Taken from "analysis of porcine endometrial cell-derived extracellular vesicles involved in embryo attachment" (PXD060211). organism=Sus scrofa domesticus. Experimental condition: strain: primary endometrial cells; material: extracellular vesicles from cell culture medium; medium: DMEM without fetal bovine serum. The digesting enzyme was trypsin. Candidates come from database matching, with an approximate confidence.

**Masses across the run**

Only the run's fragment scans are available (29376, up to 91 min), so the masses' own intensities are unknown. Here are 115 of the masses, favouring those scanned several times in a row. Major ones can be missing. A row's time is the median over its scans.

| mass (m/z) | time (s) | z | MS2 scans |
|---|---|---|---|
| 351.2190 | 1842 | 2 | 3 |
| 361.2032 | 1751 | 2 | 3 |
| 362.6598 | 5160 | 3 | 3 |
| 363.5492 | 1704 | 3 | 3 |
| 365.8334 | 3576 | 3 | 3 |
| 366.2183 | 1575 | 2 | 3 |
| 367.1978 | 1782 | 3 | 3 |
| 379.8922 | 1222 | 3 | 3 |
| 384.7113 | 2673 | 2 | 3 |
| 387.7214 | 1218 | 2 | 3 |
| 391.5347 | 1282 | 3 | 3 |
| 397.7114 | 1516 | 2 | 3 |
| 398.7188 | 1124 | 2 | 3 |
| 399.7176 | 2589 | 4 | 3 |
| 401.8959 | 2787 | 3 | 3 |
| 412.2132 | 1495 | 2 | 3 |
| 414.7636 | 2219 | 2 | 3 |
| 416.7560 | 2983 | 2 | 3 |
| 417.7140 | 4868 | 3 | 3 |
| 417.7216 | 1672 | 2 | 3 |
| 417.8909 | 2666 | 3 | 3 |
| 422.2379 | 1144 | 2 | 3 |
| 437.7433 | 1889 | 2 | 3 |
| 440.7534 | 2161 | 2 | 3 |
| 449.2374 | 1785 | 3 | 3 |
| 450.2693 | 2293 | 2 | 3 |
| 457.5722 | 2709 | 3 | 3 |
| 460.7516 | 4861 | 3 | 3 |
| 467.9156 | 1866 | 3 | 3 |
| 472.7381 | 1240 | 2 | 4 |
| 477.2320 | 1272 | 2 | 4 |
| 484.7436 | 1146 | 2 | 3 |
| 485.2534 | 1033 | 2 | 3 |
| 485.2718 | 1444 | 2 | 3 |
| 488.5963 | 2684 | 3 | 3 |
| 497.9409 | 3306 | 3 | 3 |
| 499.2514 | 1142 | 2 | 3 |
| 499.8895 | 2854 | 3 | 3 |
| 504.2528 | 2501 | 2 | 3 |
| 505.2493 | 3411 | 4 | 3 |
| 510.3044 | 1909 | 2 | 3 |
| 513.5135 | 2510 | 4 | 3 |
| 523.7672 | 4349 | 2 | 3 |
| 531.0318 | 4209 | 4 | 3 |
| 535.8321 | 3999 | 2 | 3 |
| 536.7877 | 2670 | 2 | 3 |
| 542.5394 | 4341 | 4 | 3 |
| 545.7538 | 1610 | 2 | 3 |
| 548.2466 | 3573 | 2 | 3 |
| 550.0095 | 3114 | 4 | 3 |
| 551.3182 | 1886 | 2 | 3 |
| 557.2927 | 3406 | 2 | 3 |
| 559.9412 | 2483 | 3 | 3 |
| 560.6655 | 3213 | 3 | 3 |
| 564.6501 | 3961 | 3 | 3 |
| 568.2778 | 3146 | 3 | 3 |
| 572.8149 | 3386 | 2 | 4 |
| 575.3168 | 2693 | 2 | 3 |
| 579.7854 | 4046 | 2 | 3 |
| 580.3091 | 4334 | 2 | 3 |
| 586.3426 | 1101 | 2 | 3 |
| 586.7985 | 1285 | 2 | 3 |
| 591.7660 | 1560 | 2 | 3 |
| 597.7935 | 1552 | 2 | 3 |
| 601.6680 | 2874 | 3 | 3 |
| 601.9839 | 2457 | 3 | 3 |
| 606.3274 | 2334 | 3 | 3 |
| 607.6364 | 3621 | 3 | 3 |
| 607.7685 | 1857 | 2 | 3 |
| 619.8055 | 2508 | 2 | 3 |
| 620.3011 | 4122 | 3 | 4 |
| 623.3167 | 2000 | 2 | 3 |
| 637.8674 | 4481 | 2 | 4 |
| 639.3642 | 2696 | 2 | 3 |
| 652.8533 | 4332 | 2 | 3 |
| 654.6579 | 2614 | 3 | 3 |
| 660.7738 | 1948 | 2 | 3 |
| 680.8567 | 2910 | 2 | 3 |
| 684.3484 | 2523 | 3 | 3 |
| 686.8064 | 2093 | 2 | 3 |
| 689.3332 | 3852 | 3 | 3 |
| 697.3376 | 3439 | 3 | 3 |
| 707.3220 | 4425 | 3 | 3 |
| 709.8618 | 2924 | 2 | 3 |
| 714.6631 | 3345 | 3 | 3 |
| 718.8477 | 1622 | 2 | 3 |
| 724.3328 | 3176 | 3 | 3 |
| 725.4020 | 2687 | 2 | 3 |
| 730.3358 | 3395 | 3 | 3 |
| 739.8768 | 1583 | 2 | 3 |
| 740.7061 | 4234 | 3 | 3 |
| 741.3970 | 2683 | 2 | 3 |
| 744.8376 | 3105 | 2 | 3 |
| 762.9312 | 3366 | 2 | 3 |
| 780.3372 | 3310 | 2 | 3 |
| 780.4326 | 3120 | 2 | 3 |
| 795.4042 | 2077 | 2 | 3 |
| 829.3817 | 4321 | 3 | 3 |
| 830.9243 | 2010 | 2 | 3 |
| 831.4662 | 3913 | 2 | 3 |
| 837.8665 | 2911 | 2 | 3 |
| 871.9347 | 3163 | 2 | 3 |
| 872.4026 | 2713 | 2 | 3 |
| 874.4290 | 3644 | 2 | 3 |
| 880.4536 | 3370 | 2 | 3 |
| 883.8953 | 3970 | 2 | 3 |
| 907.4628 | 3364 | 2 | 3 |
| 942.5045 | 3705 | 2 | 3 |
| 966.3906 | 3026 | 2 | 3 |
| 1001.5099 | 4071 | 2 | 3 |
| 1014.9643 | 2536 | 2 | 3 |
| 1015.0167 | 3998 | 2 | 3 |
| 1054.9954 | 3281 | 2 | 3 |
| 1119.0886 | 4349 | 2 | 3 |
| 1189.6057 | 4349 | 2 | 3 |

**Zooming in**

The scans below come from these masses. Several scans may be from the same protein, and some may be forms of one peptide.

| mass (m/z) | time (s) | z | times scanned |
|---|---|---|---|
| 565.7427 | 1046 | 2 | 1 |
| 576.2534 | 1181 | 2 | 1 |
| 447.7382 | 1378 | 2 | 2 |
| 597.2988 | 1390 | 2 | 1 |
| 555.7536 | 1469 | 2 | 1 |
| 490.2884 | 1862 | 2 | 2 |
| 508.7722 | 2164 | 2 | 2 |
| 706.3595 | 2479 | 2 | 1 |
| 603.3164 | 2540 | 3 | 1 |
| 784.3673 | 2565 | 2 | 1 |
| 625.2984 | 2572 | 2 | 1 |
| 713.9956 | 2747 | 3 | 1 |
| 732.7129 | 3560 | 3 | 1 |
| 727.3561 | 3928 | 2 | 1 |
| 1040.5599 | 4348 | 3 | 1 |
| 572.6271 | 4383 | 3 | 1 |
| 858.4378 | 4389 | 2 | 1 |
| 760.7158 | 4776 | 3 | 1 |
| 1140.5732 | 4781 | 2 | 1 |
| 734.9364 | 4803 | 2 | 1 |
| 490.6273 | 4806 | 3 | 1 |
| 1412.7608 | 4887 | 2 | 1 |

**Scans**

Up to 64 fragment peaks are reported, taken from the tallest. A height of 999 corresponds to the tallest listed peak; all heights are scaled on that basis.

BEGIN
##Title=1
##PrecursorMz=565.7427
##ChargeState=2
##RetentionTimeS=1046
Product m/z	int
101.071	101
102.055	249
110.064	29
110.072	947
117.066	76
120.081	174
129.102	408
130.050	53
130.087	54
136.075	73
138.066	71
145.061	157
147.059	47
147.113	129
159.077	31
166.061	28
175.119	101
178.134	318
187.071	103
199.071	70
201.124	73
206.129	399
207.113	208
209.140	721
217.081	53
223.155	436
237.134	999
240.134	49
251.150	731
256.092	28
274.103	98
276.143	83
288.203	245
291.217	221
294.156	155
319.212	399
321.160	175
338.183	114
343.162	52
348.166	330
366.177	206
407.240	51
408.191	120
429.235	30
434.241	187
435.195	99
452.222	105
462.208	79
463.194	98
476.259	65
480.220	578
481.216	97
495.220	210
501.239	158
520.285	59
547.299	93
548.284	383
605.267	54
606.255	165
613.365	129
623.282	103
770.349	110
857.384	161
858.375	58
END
First choice: SGESFQSSC[+71.0371]K
Confidence in the match: 90%
Peak labels:
y1-18	129.102
imm(E)	102.055
y4	495.220
y2	321.160
imm(F)	120.081
y5-17	606.255
y7	857.384
b2	145.061
y1	147.113
y3	408.191
y6	770.349
y5	623.282
imm(Q)	101.071
b3	274.103
a2	117.066
y1-17	130.087
y5-18	605.267
b3-18	256.092

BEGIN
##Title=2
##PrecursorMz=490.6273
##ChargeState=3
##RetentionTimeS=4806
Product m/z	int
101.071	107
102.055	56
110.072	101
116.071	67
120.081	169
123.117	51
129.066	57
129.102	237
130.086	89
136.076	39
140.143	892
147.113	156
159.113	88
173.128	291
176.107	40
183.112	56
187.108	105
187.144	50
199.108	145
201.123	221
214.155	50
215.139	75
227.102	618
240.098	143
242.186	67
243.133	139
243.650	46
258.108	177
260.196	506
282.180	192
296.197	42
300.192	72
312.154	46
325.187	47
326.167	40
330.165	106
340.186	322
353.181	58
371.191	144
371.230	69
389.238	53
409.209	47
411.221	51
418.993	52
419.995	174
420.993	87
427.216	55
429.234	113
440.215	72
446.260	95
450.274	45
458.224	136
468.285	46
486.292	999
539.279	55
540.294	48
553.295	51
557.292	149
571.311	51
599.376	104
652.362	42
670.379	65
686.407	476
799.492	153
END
First choice: VSLEQILSLPELK isolated at M+1
Confidence in the match: 99%
Peak labels:
y4	486.292
y2	260.196
y6	686.407
internal LPE	340.186
y1-18	129.102
b3-18	282.180
y1	147.113
y7	799.492
b5	557.292
internal LEQ	371.191
internal SLEQ	458.224
b4	429.234
imm(Q)	101.071
internal SLE	330.165
b2	187.108
y5	599.376
y1-17	130.086
a2	159.113
b3	300.192
y3-18	371.230
y2-18	242.186
b6	670.379
internal LEQ-18	353.181
imm(E)	102.055
b5-18	539.279
internal SLPE	427.216
y3	389.238
b4-18	411.221
y4(2+)	243.650
internal SLE-18	312.154
y4-18	468.285
b6-18	652.362

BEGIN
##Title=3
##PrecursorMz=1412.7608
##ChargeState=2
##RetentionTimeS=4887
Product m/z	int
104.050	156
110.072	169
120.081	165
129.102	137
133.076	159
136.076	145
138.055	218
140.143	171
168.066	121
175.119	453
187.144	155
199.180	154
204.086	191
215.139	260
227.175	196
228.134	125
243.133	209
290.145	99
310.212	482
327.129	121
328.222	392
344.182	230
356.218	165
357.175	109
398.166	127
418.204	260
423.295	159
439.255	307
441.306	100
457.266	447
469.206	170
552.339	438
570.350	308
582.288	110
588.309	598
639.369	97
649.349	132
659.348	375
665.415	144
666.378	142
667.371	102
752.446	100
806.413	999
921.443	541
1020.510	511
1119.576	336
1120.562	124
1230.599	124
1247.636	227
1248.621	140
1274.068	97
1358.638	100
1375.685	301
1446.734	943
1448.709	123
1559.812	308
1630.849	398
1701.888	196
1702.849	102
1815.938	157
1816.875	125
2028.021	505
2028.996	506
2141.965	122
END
First choice: LLTIELNPDNAAIAQQVVDFAGLQDR
Confidence in the match: 90%
Peak labels:
y7	806.413
y13	1446.734
y5	588.309
y8	921.443
y9	1020.510
y19	2028.021
b3-18	310.212
y1	175.119
internal LTIE	457.266
b5-18	552.339
y15	1630.849
b3	328.222
y6	659.348
y10	1119.576
b5	570.350
y14	1559.812
y12	1375.685
internal LT	215.139
y3	418.204
internal TIE	344.182
y11	1247.636
internal IE	243.133
y16	1701.888
b2	227.175
internal PDNAA	469.206
imm(F)	120.081
internal IEL	356.218
b4-18	423.295
y17	1815.938
internal LT-28	187.144
a2	199.180
internal PDNA	398.166
internal LN	228.134
y11-17	1230.599
internal NPD	327.129
internal PDNAAI	582.288
internal ELN	357.175
b4	441.306
y2	290.145

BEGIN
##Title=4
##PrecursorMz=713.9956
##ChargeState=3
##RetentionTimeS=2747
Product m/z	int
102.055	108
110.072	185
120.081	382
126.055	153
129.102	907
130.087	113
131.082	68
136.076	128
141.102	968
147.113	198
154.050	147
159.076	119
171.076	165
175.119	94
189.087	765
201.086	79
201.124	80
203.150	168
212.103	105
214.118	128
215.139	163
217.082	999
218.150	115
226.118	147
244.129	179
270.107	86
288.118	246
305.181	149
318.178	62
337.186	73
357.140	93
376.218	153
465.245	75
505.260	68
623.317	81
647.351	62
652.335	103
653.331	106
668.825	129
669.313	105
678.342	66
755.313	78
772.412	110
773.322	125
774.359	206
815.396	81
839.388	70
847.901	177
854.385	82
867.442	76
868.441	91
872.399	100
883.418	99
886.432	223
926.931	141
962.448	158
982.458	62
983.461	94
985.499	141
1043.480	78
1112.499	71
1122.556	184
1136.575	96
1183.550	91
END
First choice: SEASAFSNSHHVAYFEASAK
Confidence in the match: 99%
Peak labels:
b2	217.082
y1-18	129.102
a2	189.087
imm(F)	120.081
b3	288.118
y8	886.432
y14(2+)	774.359
y1	147.113
imm(H)	110.072
y10	1122.556
y5-18(2+)	244.129
y15(2+)	847.901
y18(2+)	962.448
y4	376.218
y3	305.181
y9	985.499
y17(2+)	926.931
imm(Y)	136.076
internal AS	159.076
y2	218.150
y1-17	130.087
imm(E)	102.055
y6	652.335
y16(2+)	883.418
b4-18	357.140
b3-18	270.107
y7	815.396
y2-17	201.124
internal EA	201.086
y15-17(2+)	839.388
internal AS-28	131.082
y5	505.260

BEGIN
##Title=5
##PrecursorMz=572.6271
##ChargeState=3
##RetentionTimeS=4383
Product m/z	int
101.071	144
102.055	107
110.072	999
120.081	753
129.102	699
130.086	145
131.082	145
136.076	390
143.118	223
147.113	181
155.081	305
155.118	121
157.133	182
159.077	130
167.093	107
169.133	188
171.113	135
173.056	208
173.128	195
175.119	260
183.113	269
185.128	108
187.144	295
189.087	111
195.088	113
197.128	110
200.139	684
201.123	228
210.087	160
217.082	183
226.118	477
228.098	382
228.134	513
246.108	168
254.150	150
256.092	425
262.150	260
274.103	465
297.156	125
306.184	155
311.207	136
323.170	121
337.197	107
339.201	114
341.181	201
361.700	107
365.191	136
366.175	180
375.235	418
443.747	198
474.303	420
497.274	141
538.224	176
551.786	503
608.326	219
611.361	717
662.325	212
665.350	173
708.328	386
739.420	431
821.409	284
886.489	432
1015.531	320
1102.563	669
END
First choice: DGTINLSEFQHVISR
Confidence in the match: 99%
Peak labels:
imm(H)	110.072
imm(F)	120.081
y5	611.361
internal IN-28	200.139
y9	1102.563
internal IN	228.134
y9(2+)	551.786
b3	274.103
y7	886.489
y6	739.420
b3-18	256.092
y4	474.303
y3	375.235
y8	1015.531
internal LS-18	183.113
y1	175.119
y2	262.150
internal LS	201.123
y10(2+)	608.326
b12-18(2+)	662.325
b2	173.056
y7(2+)	443.747
internal LS-28	173.128
internal SE	217.082
y11(2+)	665.350
a3	246.108
y5(2+)	306.184
internal GT-28	131.082
imm(Q)	101.071
internal QHV	365.191
internal GT	159.077
internal SE-28	189.087
imm(E)	102.055
y6-17(2+)	361.700

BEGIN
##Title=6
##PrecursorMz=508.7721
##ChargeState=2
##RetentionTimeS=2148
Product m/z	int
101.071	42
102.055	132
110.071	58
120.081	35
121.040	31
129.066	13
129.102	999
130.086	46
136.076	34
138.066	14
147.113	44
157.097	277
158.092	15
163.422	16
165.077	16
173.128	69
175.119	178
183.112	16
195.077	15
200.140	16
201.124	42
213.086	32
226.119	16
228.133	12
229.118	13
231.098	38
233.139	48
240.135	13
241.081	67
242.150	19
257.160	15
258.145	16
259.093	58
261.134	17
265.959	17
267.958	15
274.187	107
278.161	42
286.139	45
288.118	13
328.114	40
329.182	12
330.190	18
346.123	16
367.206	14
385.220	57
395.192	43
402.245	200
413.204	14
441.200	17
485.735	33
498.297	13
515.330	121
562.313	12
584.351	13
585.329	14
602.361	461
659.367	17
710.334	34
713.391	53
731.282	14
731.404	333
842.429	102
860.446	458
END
First choice: GVEESLQVR
Confidence in the match: 99%
Peak labels:
a2	129.102
y5	602.361
y7	860.446
y6	731.404
b2	157.097
y3	402.245
y1	175.119
imm(E)	102.055
y4	515.330
y2	274.187
b8	842.429
internal SL-28	173.128
internal EE-18	241.081
internal EE	259.093
y3-17	385.220
y6-18	713.391
b3	286.139
internal SL	201.124
imm(Q)	101.071
internal EES-18	328.114
internal EE-28	231.098
internal LQ	242.150
a3	258.145
internal QV-28	200.140
internal EES	346.123
internal SL-18	183.112
y1-17	158.092
y2-17	257.160
y5-17	585.329
internal VE	229.118
y5-18	584.351
internal QV	228.133
internal SLQ	329.182

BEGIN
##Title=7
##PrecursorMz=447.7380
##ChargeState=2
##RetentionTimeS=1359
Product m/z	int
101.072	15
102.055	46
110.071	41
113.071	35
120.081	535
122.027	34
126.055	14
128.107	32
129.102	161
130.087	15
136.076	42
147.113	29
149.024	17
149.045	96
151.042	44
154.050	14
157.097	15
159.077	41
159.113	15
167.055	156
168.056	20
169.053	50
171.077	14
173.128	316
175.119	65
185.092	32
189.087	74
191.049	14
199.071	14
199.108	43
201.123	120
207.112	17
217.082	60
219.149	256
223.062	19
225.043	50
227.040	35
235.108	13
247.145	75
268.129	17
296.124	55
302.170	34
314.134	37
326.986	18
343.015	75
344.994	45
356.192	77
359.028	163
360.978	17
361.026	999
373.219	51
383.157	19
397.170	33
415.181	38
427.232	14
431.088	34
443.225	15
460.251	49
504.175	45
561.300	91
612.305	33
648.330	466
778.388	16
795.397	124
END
First choice: VFSTSPTR
Confidence in the match: 99%
Peak labels:
imm(F)	120.081
y6	648.330
a2	219.149
y7	795.397
y5	561.300
y3-17	356.192
b2	247.145
y1	175.119
y3	373.219
y4	460.251
y4-17	443.225

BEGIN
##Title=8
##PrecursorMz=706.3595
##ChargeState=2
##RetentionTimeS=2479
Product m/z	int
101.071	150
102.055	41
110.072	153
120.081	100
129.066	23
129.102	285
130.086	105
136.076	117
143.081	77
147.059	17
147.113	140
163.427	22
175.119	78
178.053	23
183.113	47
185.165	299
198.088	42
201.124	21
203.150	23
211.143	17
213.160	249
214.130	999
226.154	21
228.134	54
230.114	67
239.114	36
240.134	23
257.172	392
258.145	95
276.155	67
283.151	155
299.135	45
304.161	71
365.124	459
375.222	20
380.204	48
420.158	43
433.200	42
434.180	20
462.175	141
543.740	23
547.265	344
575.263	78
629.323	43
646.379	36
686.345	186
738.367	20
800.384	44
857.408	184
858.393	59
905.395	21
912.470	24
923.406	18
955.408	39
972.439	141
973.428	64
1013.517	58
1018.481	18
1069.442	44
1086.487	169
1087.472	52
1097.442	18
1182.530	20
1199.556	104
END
First choice: LVINN[+0.9840]GNGPVEER
Confidence in the match: 95%
Peak labels:
a2	185.165
b2	213.160
y6	686.345
y8	857.408
y10	1086.487
y9	972.439
y11	1199.556
y1	175.119
y2	304.161
y10-17	1069.442
y7	800.384
y5	629.323
y3	433.200
imm(E)	102.055
y9-17	955.408
y10(2+)	543.740
y11-17	1182.530

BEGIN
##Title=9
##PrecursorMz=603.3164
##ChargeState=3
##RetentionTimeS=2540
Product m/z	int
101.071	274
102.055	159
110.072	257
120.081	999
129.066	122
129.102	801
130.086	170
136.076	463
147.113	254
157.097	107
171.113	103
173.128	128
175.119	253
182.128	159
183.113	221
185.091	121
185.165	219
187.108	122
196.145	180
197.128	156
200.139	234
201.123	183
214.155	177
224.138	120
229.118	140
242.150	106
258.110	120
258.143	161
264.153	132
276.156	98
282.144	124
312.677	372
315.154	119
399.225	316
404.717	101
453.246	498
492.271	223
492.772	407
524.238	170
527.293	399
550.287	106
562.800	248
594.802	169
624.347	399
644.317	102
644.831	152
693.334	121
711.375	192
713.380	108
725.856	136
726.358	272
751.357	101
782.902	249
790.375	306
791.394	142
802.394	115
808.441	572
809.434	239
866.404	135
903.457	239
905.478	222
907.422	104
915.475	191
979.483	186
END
First choice: KFQEQELPPSPPSAPR
Confidence in the match: 90%
Peak labels:
imm(F)	120.081
y8	808.441
y9(2+)	453.246
y6	624.347
y5	527.293
y6(2+)	312.677
b6	790.375
imm(Q)	101.071
y1	175.119
b7	903.457
y9	905.478
y7	711.375
imm(E)	102.055
y8-17	791.394
y5(2+)	264.153
internal PPS	282.144
y8(2+)	404.717

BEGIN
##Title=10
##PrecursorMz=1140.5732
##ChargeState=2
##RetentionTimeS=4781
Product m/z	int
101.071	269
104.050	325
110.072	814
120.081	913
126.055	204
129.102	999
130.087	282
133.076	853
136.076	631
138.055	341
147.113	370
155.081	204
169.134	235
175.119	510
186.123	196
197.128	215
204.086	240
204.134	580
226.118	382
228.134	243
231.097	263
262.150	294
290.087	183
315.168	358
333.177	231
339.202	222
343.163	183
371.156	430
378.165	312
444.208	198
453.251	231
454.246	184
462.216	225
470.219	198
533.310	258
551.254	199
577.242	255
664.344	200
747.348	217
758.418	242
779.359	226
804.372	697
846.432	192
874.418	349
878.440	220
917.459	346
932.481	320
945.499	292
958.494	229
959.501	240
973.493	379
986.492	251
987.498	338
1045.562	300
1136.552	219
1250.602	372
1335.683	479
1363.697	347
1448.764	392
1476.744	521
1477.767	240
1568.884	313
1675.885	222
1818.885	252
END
First choice: RFFPYYVYNIIGGLDEEGK
Confidence in the match: 99%
Peak labels:
y1-18	129.102
imm(F)	120.081
y8	804.372
imm(Y)	136.076
y2	204.134
b11	1476.744
a10	1335.683
a11	1448.764
b7	973.493
b9	1250.602
y1	147.113
y3-18	315.168
b6	874.418
b10	1363.697
y9	917.459
a7	945.499
y1-17	130.087
y5	577.242
b15	1818.885
internal IGG	228.134
y3	333.177
y4	462.216
b8	1136.552
y7	747.348
y4-18	444.208
y2-18	186.123
a6	846.432
internal GGLD	343.163

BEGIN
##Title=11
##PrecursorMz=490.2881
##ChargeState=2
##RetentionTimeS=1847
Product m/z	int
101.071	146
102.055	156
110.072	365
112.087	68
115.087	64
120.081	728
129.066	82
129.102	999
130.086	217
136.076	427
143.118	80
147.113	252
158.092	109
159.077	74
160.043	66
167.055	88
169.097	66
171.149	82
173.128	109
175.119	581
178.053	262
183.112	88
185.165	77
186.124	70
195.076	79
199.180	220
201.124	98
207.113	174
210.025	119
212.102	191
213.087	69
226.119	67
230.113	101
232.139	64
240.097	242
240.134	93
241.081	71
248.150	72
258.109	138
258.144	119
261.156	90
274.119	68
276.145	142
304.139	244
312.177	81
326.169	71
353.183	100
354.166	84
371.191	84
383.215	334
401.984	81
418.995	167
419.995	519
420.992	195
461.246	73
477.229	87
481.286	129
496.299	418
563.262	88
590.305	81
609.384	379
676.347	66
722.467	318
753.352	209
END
First choice: QEILLAHR
Confidence in the match: 99%
Peak labels:
y1	175.119
y4	496.299
y5	609.384
imm(H)	110.072
y3	383.215
y6	722.467
b2-18	240.097
imm(E)	102.055
a1	101.071
b2	258.109
precursor-18(2+)	481.286
y1-17	158.092
a2	230.113
b3-18	353.183
b3	371.191
b3-17	354.166
y2	312.177
b2-17	241.081
imm(R-17)	112.087

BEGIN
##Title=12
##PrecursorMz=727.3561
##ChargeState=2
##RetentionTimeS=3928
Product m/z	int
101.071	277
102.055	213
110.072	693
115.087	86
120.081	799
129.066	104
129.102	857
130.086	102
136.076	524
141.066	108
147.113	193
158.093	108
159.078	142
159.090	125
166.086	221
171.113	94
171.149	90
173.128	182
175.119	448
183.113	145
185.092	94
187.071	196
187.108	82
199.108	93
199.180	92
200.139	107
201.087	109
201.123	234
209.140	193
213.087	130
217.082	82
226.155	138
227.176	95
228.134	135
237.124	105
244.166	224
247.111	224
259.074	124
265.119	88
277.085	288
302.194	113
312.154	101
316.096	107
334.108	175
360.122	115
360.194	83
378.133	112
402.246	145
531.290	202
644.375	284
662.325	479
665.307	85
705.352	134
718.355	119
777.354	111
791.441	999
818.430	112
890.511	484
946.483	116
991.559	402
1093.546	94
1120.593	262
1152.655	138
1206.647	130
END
First choice: GEM[+15.9949]ETVFLENLR
Confidence in the match: 99%
Peak labels:
y6	791.441
imm(F)	120.081
y7	890.511
y1	175.119
y8	991.559
y5	644.375
y9	1120.593
imm(E)	102.055
y4	531.290
b2	187.071
b3	334.108
y3	402.246
a2	159.078
precursor-18(2+)	718.355
internal M[+15.9949]ET-18	360.122
internal M[+15.9949]ET	378.133
y1-17	158.093
b3-18	316.096

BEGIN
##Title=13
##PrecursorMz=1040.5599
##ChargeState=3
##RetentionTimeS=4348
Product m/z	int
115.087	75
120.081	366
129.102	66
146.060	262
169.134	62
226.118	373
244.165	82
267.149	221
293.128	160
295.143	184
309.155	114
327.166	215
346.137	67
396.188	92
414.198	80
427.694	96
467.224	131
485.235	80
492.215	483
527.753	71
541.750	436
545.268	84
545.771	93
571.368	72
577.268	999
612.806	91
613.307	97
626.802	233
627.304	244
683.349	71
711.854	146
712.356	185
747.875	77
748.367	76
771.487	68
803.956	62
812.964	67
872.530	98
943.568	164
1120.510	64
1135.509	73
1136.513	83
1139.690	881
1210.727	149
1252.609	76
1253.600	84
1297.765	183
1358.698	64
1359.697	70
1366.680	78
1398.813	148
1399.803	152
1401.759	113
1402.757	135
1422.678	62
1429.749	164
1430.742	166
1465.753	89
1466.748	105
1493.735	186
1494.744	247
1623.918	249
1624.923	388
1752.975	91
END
First choice: no confident match

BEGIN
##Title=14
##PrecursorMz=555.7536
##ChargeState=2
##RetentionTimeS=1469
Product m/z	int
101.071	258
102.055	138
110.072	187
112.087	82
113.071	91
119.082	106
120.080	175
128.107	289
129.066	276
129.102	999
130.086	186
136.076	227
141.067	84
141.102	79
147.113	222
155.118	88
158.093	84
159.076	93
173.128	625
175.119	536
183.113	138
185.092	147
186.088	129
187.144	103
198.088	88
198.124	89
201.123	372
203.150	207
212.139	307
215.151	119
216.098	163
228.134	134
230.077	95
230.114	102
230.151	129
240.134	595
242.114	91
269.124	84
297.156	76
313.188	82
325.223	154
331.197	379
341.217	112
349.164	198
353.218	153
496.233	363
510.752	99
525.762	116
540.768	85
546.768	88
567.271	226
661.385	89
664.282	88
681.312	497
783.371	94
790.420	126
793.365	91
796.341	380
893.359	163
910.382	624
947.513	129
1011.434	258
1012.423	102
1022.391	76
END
First choice: VTNDNAFC[+71.0371]R
Confidence in the match: 90%
Peak labels:
a2	173.128
y7	910.382
y1	175.119
y5	681.312
y6	796.341
b2	201.123
y3	496.233
y8	1011.434
y4	567.271
y2	349.164
imm(F)	120.080
y7-17	893.359
b2-18	183.113
y5-17	664.282
y1-17	158.093
imm(R-17)	112.087
b3-18	297.156

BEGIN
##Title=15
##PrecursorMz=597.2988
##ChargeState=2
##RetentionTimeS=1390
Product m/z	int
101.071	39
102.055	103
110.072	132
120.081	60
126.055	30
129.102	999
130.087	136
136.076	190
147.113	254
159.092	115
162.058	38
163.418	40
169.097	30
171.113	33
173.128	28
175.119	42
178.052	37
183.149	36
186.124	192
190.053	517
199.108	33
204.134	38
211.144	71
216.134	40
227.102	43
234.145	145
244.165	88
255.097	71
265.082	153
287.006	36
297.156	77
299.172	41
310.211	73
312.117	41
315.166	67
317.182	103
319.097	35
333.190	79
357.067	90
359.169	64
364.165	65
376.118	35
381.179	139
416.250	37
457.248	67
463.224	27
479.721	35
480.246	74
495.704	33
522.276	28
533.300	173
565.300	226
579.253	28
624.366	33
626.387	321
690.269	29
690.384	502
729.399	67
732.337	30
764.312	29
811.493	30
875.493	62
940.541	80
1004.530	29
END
First choice: [+42.0106]-M[+15.9949]EGKPLVM[+15.9949]SK
Confidence in the match: 99%
Peak labels:
y1-18	129.102
b1	190.053
y6	690.384
y6-64	626.387
y1	147.113
precursor-64(2+)	565.300
y2	234.145
y3	381.179
y1-17	130.087
y3-64	317.182
imm(E)	102.055
y9-64	940.541
internal EGK-18	297.156
y4	480.246
internal PLV	310.211
b2-64	255.097
internal PLVM[+15.9949]	457.248
internal EGK	315.166
y8	875.493
b3-64	312.117
y2-18	216.134
a1	162.058
y4-64	416.250
b2	319.097
b3	376.118
y9	1004.530
y4-17	463.224

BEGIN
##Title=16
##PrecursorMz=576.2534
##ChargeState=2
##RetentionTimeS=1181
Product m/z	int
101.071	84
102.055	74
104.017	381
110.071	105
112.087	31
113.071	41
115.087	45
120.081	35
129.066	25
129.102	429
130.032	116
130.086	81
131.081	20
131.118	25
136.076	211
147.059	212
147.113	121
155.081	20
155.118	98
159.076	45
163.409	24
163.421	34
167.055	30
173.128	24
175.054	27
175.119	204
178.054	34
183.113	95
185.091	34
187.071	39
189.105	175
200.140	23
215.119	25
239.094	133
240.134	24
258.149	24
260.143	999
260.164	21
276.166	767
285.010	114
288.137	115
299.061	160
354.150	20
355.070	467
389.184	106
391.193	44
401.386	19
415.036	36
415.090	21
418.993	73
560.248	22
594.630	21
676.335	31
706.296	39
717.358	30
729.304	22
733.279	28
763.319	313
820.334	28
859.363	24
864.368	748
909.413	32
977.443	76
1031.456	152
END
First choice: C[+71.0371]LTGEGEDTR
Confidence in the match: 85%
Peak labels:
a2	260.143
y2	276.166
y8	864.368
y7	763.319
a1	147.059
y1	175.119
b2	288.137
b3	389.184
y9	977.443
imm(E)	102.055
internal TG	159.076
y3	391.193
internal GE	187.071
y6	706.296
imm(R-17)	112.087
internal TG-28	131.081

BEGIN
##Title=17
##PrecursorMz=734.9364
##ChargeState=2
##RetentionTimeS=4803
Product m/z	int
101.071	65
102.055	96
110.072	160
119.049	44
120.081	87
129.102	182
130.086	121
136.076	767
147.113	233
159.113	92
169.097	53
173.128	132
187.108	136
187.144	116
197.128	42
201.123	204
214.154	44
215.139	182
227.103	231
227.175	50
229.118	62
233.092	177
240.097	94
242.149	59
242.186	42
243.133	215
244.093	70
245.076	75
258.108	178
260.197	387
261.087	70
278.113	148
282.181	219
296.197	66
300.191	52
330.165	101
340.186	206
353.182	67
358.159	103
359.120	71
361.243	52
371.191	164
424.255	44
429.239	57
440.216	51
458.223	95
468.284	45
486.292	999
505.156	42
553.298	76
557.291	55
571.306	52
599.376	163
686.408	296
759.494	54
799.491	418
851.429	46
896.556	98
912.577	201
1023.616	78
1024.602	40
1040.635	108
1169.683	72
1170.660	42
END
First choice: VSLEQILSLPELK
Confidence in the match: 99%
Peak labels:
y4	486.292
y7	799.491
y2	260.197
y6	686.408
y1	147.113
internal PE	227.103
b3-18	282.181
internal LE	243.133
internal LPE	340.186
internal SL	201.123
y8	912.577
y1-18	129.102
internal LE-28	215.139
internal EQ	258.108
internal LEQ	371.191
y5	599.376
b2	187.108
internal SL-28	173.128
y1-17	130.086
y9	1040.635
internal SLE	330.165
imm(E)	102.055
internal SLEQ	458.223
internal EQ-18	240.097
a2	159.113
y9-17	1023.616
y10	1169.683
internal LEQ-18	353.182
imm(Q)	101.071
internal QI	242.149
b5	557.291
b2-18	169.097
b3	300.191
internal IL	227.175
y4-18	468.284
internal QI-28	214.154
y2-18	242.186

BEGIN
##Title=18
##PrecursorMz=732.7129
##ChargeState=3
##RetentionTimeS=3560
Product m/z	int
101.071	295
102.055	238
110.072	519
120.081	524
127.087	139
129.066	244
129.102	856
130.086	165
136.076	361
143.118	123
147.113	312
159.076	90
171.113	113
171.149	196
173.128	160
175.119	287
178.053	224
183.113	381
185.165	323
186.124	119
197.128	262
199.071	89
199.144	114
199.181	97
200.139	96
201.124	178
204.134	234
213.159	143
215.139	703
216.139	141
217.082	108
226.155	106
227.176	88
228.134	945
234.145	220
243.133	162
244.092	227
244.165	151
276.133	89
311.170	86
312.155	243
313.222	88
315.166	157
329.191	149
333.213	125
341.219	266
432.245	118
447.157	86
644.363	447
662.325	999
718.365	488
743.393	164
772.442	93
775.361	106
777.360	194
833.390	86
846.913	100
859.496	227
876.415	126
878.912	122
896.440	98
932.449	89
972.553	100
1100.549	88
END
First choice: GAVLVSDM[+15.9949]SSNFLSKPVDVSK
Confidence in the match: 99%
Peak labels:
b3	228.134
y1-18	129.102
imm(F)	120.081
y6	644.363
y1	147.113
a2	101.071
b4	341.219
b2	129.066
internal PVD	312.155
y8	859.496
y2	234.145
y1-17	130.086
b9	876.415
y3	333.213
y16(2+)	878.912
a3	200.139
b18(2+)	932.449
a4	313.222

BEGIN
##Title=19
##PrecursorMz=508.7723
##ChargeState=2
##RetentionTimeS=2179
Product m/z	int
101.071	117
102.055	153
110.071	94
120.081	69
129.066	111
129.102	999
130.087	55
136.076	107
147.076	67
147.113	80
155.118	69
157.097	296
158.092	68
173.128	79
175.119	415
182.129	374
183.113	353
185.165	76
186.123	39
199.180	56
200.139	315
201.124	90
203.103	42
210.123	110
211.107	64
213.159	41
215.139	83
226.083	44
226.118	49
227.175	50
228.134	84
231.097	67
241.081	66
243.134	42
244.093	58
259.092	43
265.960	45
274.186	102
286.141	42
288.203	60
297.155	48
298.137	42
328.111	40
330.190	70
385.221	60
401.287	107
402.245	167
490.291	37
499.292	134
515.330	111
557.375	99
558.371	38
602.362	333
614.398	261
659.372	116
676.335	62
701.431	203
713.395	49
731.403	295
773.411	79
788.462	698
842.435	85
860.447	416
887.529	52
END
Same precursor as scan 6. The peaks in common include that scan's b3, y1, y2, y3, y4, y5, y6 and y7.
First choice: GVEESLQVR
Confidence in the match: 99%
Peak labels:
a2	129.102
y7	860.447
y1	175.119
y5	602.362
b2	157.097
y6	731.403
y3	402.245
imm(E)	102.055
imm(Q)	101.071
y4	515.330
y2	274.186
y1-17	158.092
y3-17	385.221
y6-18	713.395
b3	286.141
Likely co-fragmented peptide: QVSSGGVLLR, charge 2, m/z 508.30; its peaks: b2 228.134, y2 288.203, y3 401.287, y5 557.375, y6 614.398, y7 701.431, y8 788.462, y9 887.529

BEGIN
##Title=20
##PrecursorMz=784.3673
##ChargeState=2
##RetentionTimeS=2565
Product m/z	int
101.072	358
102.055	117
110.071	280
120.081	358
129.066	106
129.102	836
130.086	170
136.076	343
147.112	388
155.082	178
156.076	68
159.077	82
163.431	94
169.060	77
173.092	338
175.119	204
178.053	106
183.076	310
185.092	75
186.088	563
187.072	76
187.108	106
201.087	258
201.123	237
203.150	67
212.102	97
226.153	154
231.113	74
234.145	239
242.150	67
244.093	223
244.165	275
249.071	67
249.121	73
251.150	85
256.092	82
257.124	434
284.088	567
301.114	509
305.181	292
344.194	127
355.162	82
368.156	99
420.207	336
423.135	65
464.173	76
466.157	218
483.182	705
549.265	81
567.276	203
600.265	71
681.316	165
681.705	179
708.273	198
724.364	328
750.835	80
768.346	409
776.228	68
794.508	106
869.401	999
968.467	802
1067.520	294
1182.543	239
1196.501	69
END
First choice: EAGQDVVTSNFDASK
Confidence in the match: 99%
Peak labels:
y8	869.401
y1-18	129.102
y9	968.467
b5-18	483.182
internal GQ	186.088
internal GQD	301.114
internal AGQ	257.124
y7	768.346
y1	147.112
imm(F)	120.081
imm(Q)	101.072
a2	173.092
y4	420.207
b2-18	183.076
y10	1067.520
y3	305.181
b2	201.087
y2	234.145
internal VT	201.123
internal QD	244.093
y5	567.276
y1-17	130.086
y6	681.316
a1	102.055
internal AG	129.066
b4-18	368.156
internal AS	159.077
y5-18	549.265
internal DA	187.072
internal SNFD	464.173
b6	600.265

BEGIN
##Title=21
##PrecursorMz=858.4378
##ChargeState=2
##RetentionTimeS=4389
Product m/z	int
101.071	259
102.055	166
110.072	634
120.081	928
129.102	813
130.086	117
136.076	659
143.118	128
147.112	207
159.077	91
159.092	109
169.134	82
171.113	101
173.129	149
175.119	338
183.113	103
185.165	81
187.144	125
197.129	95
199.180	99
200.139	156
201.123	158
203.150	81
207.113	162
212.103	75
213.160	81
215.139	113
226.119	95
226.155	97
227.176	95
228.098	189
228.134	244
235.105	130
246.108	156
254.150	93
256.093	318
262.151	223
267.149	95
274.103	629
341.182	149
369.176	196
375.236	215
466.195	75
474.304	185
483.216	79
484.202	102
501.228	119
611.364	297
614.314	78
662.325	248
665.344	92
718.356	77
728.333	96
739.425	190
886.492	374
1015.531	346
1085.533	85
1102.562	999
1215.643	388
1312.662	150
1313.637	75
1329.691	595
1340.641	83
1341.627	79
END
The same neutral mass as scan 5, in a different charge state and at about the same time. Shared peaks include that scan's y3, y4, y5, y6, y7, y8, y9 and y11(2+).
First choice: DGTINLSEFQHVISR
Confidence in the match: 99%
Peak labels:
y9	1102.562
imm(F)	120.081
imm(H)	110.072
b3	274.103
y11	1329.691
y10	1215.643
y7	886.492
y8	1015.531
y1	175.119
b3-18	256.093
y5	611.364
imm(Q)	101.071
b12-18(2+)	662.325
internal IN	228.134
y2	262.151
y3	375.236
b4-18	369.176
y6	739.425
y4	474.304
imm(E)	102.055
internal LS	201.123
a3	246.108
internal IN-28	200.139
y11-17	1312.662
internal LS-28	173.129
internal TI-28	187.144
b5	501.228
internal TI	215.139
internal LS-18	183.113
b5-17	484.202
internal TI-18	197.129
y11(2+)	665.344
internal GT	159.077
y9-17	1085.533
internal VI	213.160
internal VI-28	185.165
b5-18	483.216
b12	1341.627
b6	614.314

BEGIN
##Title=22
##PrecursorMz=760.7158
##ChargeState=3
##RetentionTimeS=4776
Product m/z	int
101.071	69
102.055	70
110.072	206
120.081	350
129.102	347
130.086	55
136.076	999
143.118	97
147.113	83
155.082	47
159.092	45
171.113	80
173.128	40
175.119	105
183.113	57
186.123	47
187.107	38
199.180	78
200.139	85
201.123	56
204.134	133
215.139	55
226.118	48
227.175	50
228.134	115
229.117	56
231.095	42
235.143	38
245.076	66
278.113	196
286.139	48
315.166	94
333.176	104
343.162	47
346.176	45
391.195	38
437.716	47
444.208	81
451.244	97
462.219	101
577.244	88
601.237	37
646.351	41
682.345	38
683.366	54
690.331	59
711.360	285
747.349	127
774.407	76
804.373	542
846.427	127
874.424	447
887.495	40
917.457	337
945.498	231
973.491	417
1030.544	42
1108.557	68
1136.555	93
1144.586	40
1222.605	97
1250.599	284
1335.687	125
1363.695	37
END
The same neutral mass as scan 10, at another charge and at about the same time. The peaks in common include scan 10's y1, y2, y3, y4, y5, y7, y8 and y9.
First choice: RFFPYYVYNIIGGLDEEGK
Confidence in the match: 99%
Peak labels:
imm(Y)	136.076
y8	804.373
b6	874.424
b7	973.491
imm(F)	120.081
y1-18	129.102
y9	917.457
b5	711.360
b9	1250.599
a7	945.498
internal YN	278.113
y2	204.134
a6	846.427
y7	747.349
internal NI	228.134
y3	333.176
y4	462.219
b3	451.244
internal IG-28	143.118
a9	1222.605
y3-18	315.166
b8	1136.555
y5	577.244
internal NI-28	200.139
y1	147.113
y4-18	444.208
internal IG	171.113
internal II-28	199.180
imm(E)	102.055
a8	1108.557
internal DE	245.076
y6	690.331
internal LD	229.117
internal LD-28	201.123
y1-17	130.086
a5	683.366
internal II	227.175
internal GLD	286.139
y2-18	186.123
b6(2+)	437.716
internal GGLD	343.162
y10	1030.544
y11	1144.586
y2-17	187.107
internal YNI	391.195
b10(2+)	682.345

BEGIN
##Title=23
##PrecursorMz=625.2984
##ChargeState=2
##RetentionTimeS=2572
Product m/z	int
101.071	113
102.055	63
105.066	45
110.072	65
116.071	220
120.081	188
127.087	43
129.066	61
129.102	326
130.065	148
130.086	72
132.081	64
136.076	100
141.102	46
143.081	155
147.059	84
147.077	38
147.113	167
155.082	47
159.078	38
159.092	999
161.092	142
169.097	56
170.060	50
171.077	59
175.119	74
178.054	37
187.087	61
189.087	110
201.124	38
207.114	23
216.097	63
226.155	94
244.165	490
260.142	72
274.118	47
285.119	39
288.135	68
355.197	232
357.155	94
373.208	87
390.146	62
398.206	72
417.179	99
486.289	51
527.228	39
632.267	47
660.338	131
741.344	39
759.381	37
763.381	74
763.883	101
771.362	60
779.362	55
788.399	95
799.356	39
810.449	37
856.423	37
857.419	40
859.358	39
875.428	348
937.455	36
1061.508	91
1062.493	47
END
First choice: STWSQC[+71.0371]IEPK
Confidence in the match: 90%
Peak labels:
imm(W)	159.092
y2	244.165
y7	875.428
y1-18	129.102
y3-18	355.197
y1	147.113
a2	161.092
y5	660.338
imm(Q)	101.071
b2	189.087
internal C[+71.0371]IE	417.179
y6	788.399
y2-18	226.155
b3-18	357.155
y8	1061.508
y3	373.208
y1-17	130.086
internal TW	288.135
internal SQ	216.097
imm(E)	102.055
internal SQC[+71.0371]	390.146
y6-17	771.362
b2-18	171.077
y4	486.289
internal WS	274.118
y7-18	857.419

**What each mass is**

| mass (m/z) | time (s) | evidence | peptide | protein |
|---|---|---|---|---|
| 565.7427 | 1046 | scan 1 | SGESFQSSC[+71.0371]K | CCN2 |
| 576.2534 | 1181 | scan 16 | C[+71.0371]LTGEGEDTR | Calcium and integrin-binding protein 1 (A0A4X1TV41) |
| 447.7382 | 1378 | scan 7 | VFSTSPTR | Calcium and integrin-binding protein 1 (A0A4X1TV41) |
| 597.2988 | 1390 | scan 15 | [+42.0106]-M[+15.9949]EGKPLVM[+15.9949]SK | PSMG3 |
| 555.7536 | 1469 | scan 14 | VTNDNAFC[+71.0371]R | CCN2 |
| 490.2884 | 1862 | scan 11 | QEILLAHR | Calcium and integrin-binding protein 1 (A0A4X1TV41) |
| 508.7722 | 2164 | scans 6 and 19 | GVEESLQVR | Calcium and integrin-binding protein 1 (A0A4X1TV41) |
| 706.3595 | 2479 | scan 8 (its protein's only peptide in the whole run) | LVINN[+0.9840]GNGPVEER | CD44 antigen (A0A8D1W5I2) (rests on one peptide) |
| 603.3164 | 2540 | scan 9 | KFQEQELPPSPPSAPR | RRAS |
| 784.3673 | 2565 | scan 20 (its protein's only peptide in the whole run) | EAGQDVVTSNFDASK | SAL1 (rests on one peptide) |
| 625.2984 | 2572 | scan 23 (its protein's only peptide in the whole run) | STWSQC[+71.0371]IEPK | TM4SF1 (rests on one peptide) |
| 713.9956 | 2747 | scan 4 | SEASAFSNSHHVAYFEASAK | RRAS |
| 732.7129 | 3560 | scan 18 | GAVLVSDM[+15.9949]SSNFLSKPVDVSK | Phosphoserine aminotransferase (A0A480X8D9) |
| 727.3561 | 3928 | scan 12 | GEM[+15.9949]ETVFLENLR | Putative hydroxypyruvate isomerase (A0A480VIG6) |
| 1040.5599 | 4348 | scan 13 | no label | - |
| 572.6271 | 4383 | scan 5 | DGTINLSEFQHVISR | Calcium and integrin-binding protein 1 (A0A4X1TV41) |
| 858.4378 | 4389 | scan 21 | DGTINLSEFQHVISR | Calcium and integrin-binding protein 1 (A0A4X1TV41) |
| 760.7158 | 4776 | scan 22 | RFFPYYVYNIIGGLDEEGK | Proteasome subunit beta (A0A480LMY7) |
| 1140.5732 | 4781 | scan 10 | RFFPYYVYNIIGGLDEEGK | Proteasome subunit beta (A0A480LMY7) |
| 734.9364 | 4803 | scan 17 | VSLEQILSLPELK | Calcium and integrin-binding protein 1 (A0A4X1TV41) |
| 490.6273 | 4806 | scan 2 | VSLEQILSLPELK isolated at M+1 | Calcium and integrin-binding protein 1 (A0A4X1TV41) |
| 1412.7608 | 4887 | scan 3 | LLTIELNPDNAAIAQQVVDFAGLQDR | COMT |

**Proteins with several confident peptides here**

- Scans 1 and 14: 2 peptides of CCN family member 2 (CCN2, O19113). These scans cover residues 112-121 and 221-229 of its 349 residues.
- Scans 2, 5, 6, 7, 11, 16, 17, 19 and 21: 6 peptides of Calcium and integrin-binding protein 1 (A0A4X1TV41). These scans cover residues 59-66, 78-99, 110-117, 168-177 and 199-213 of its 284 residues.
- Scans 4 and 9: 2 peptides of RAS related (RRAS, A0A8D0Q972). These scans cover residues 155-174 and 192-207 of its 218 residues.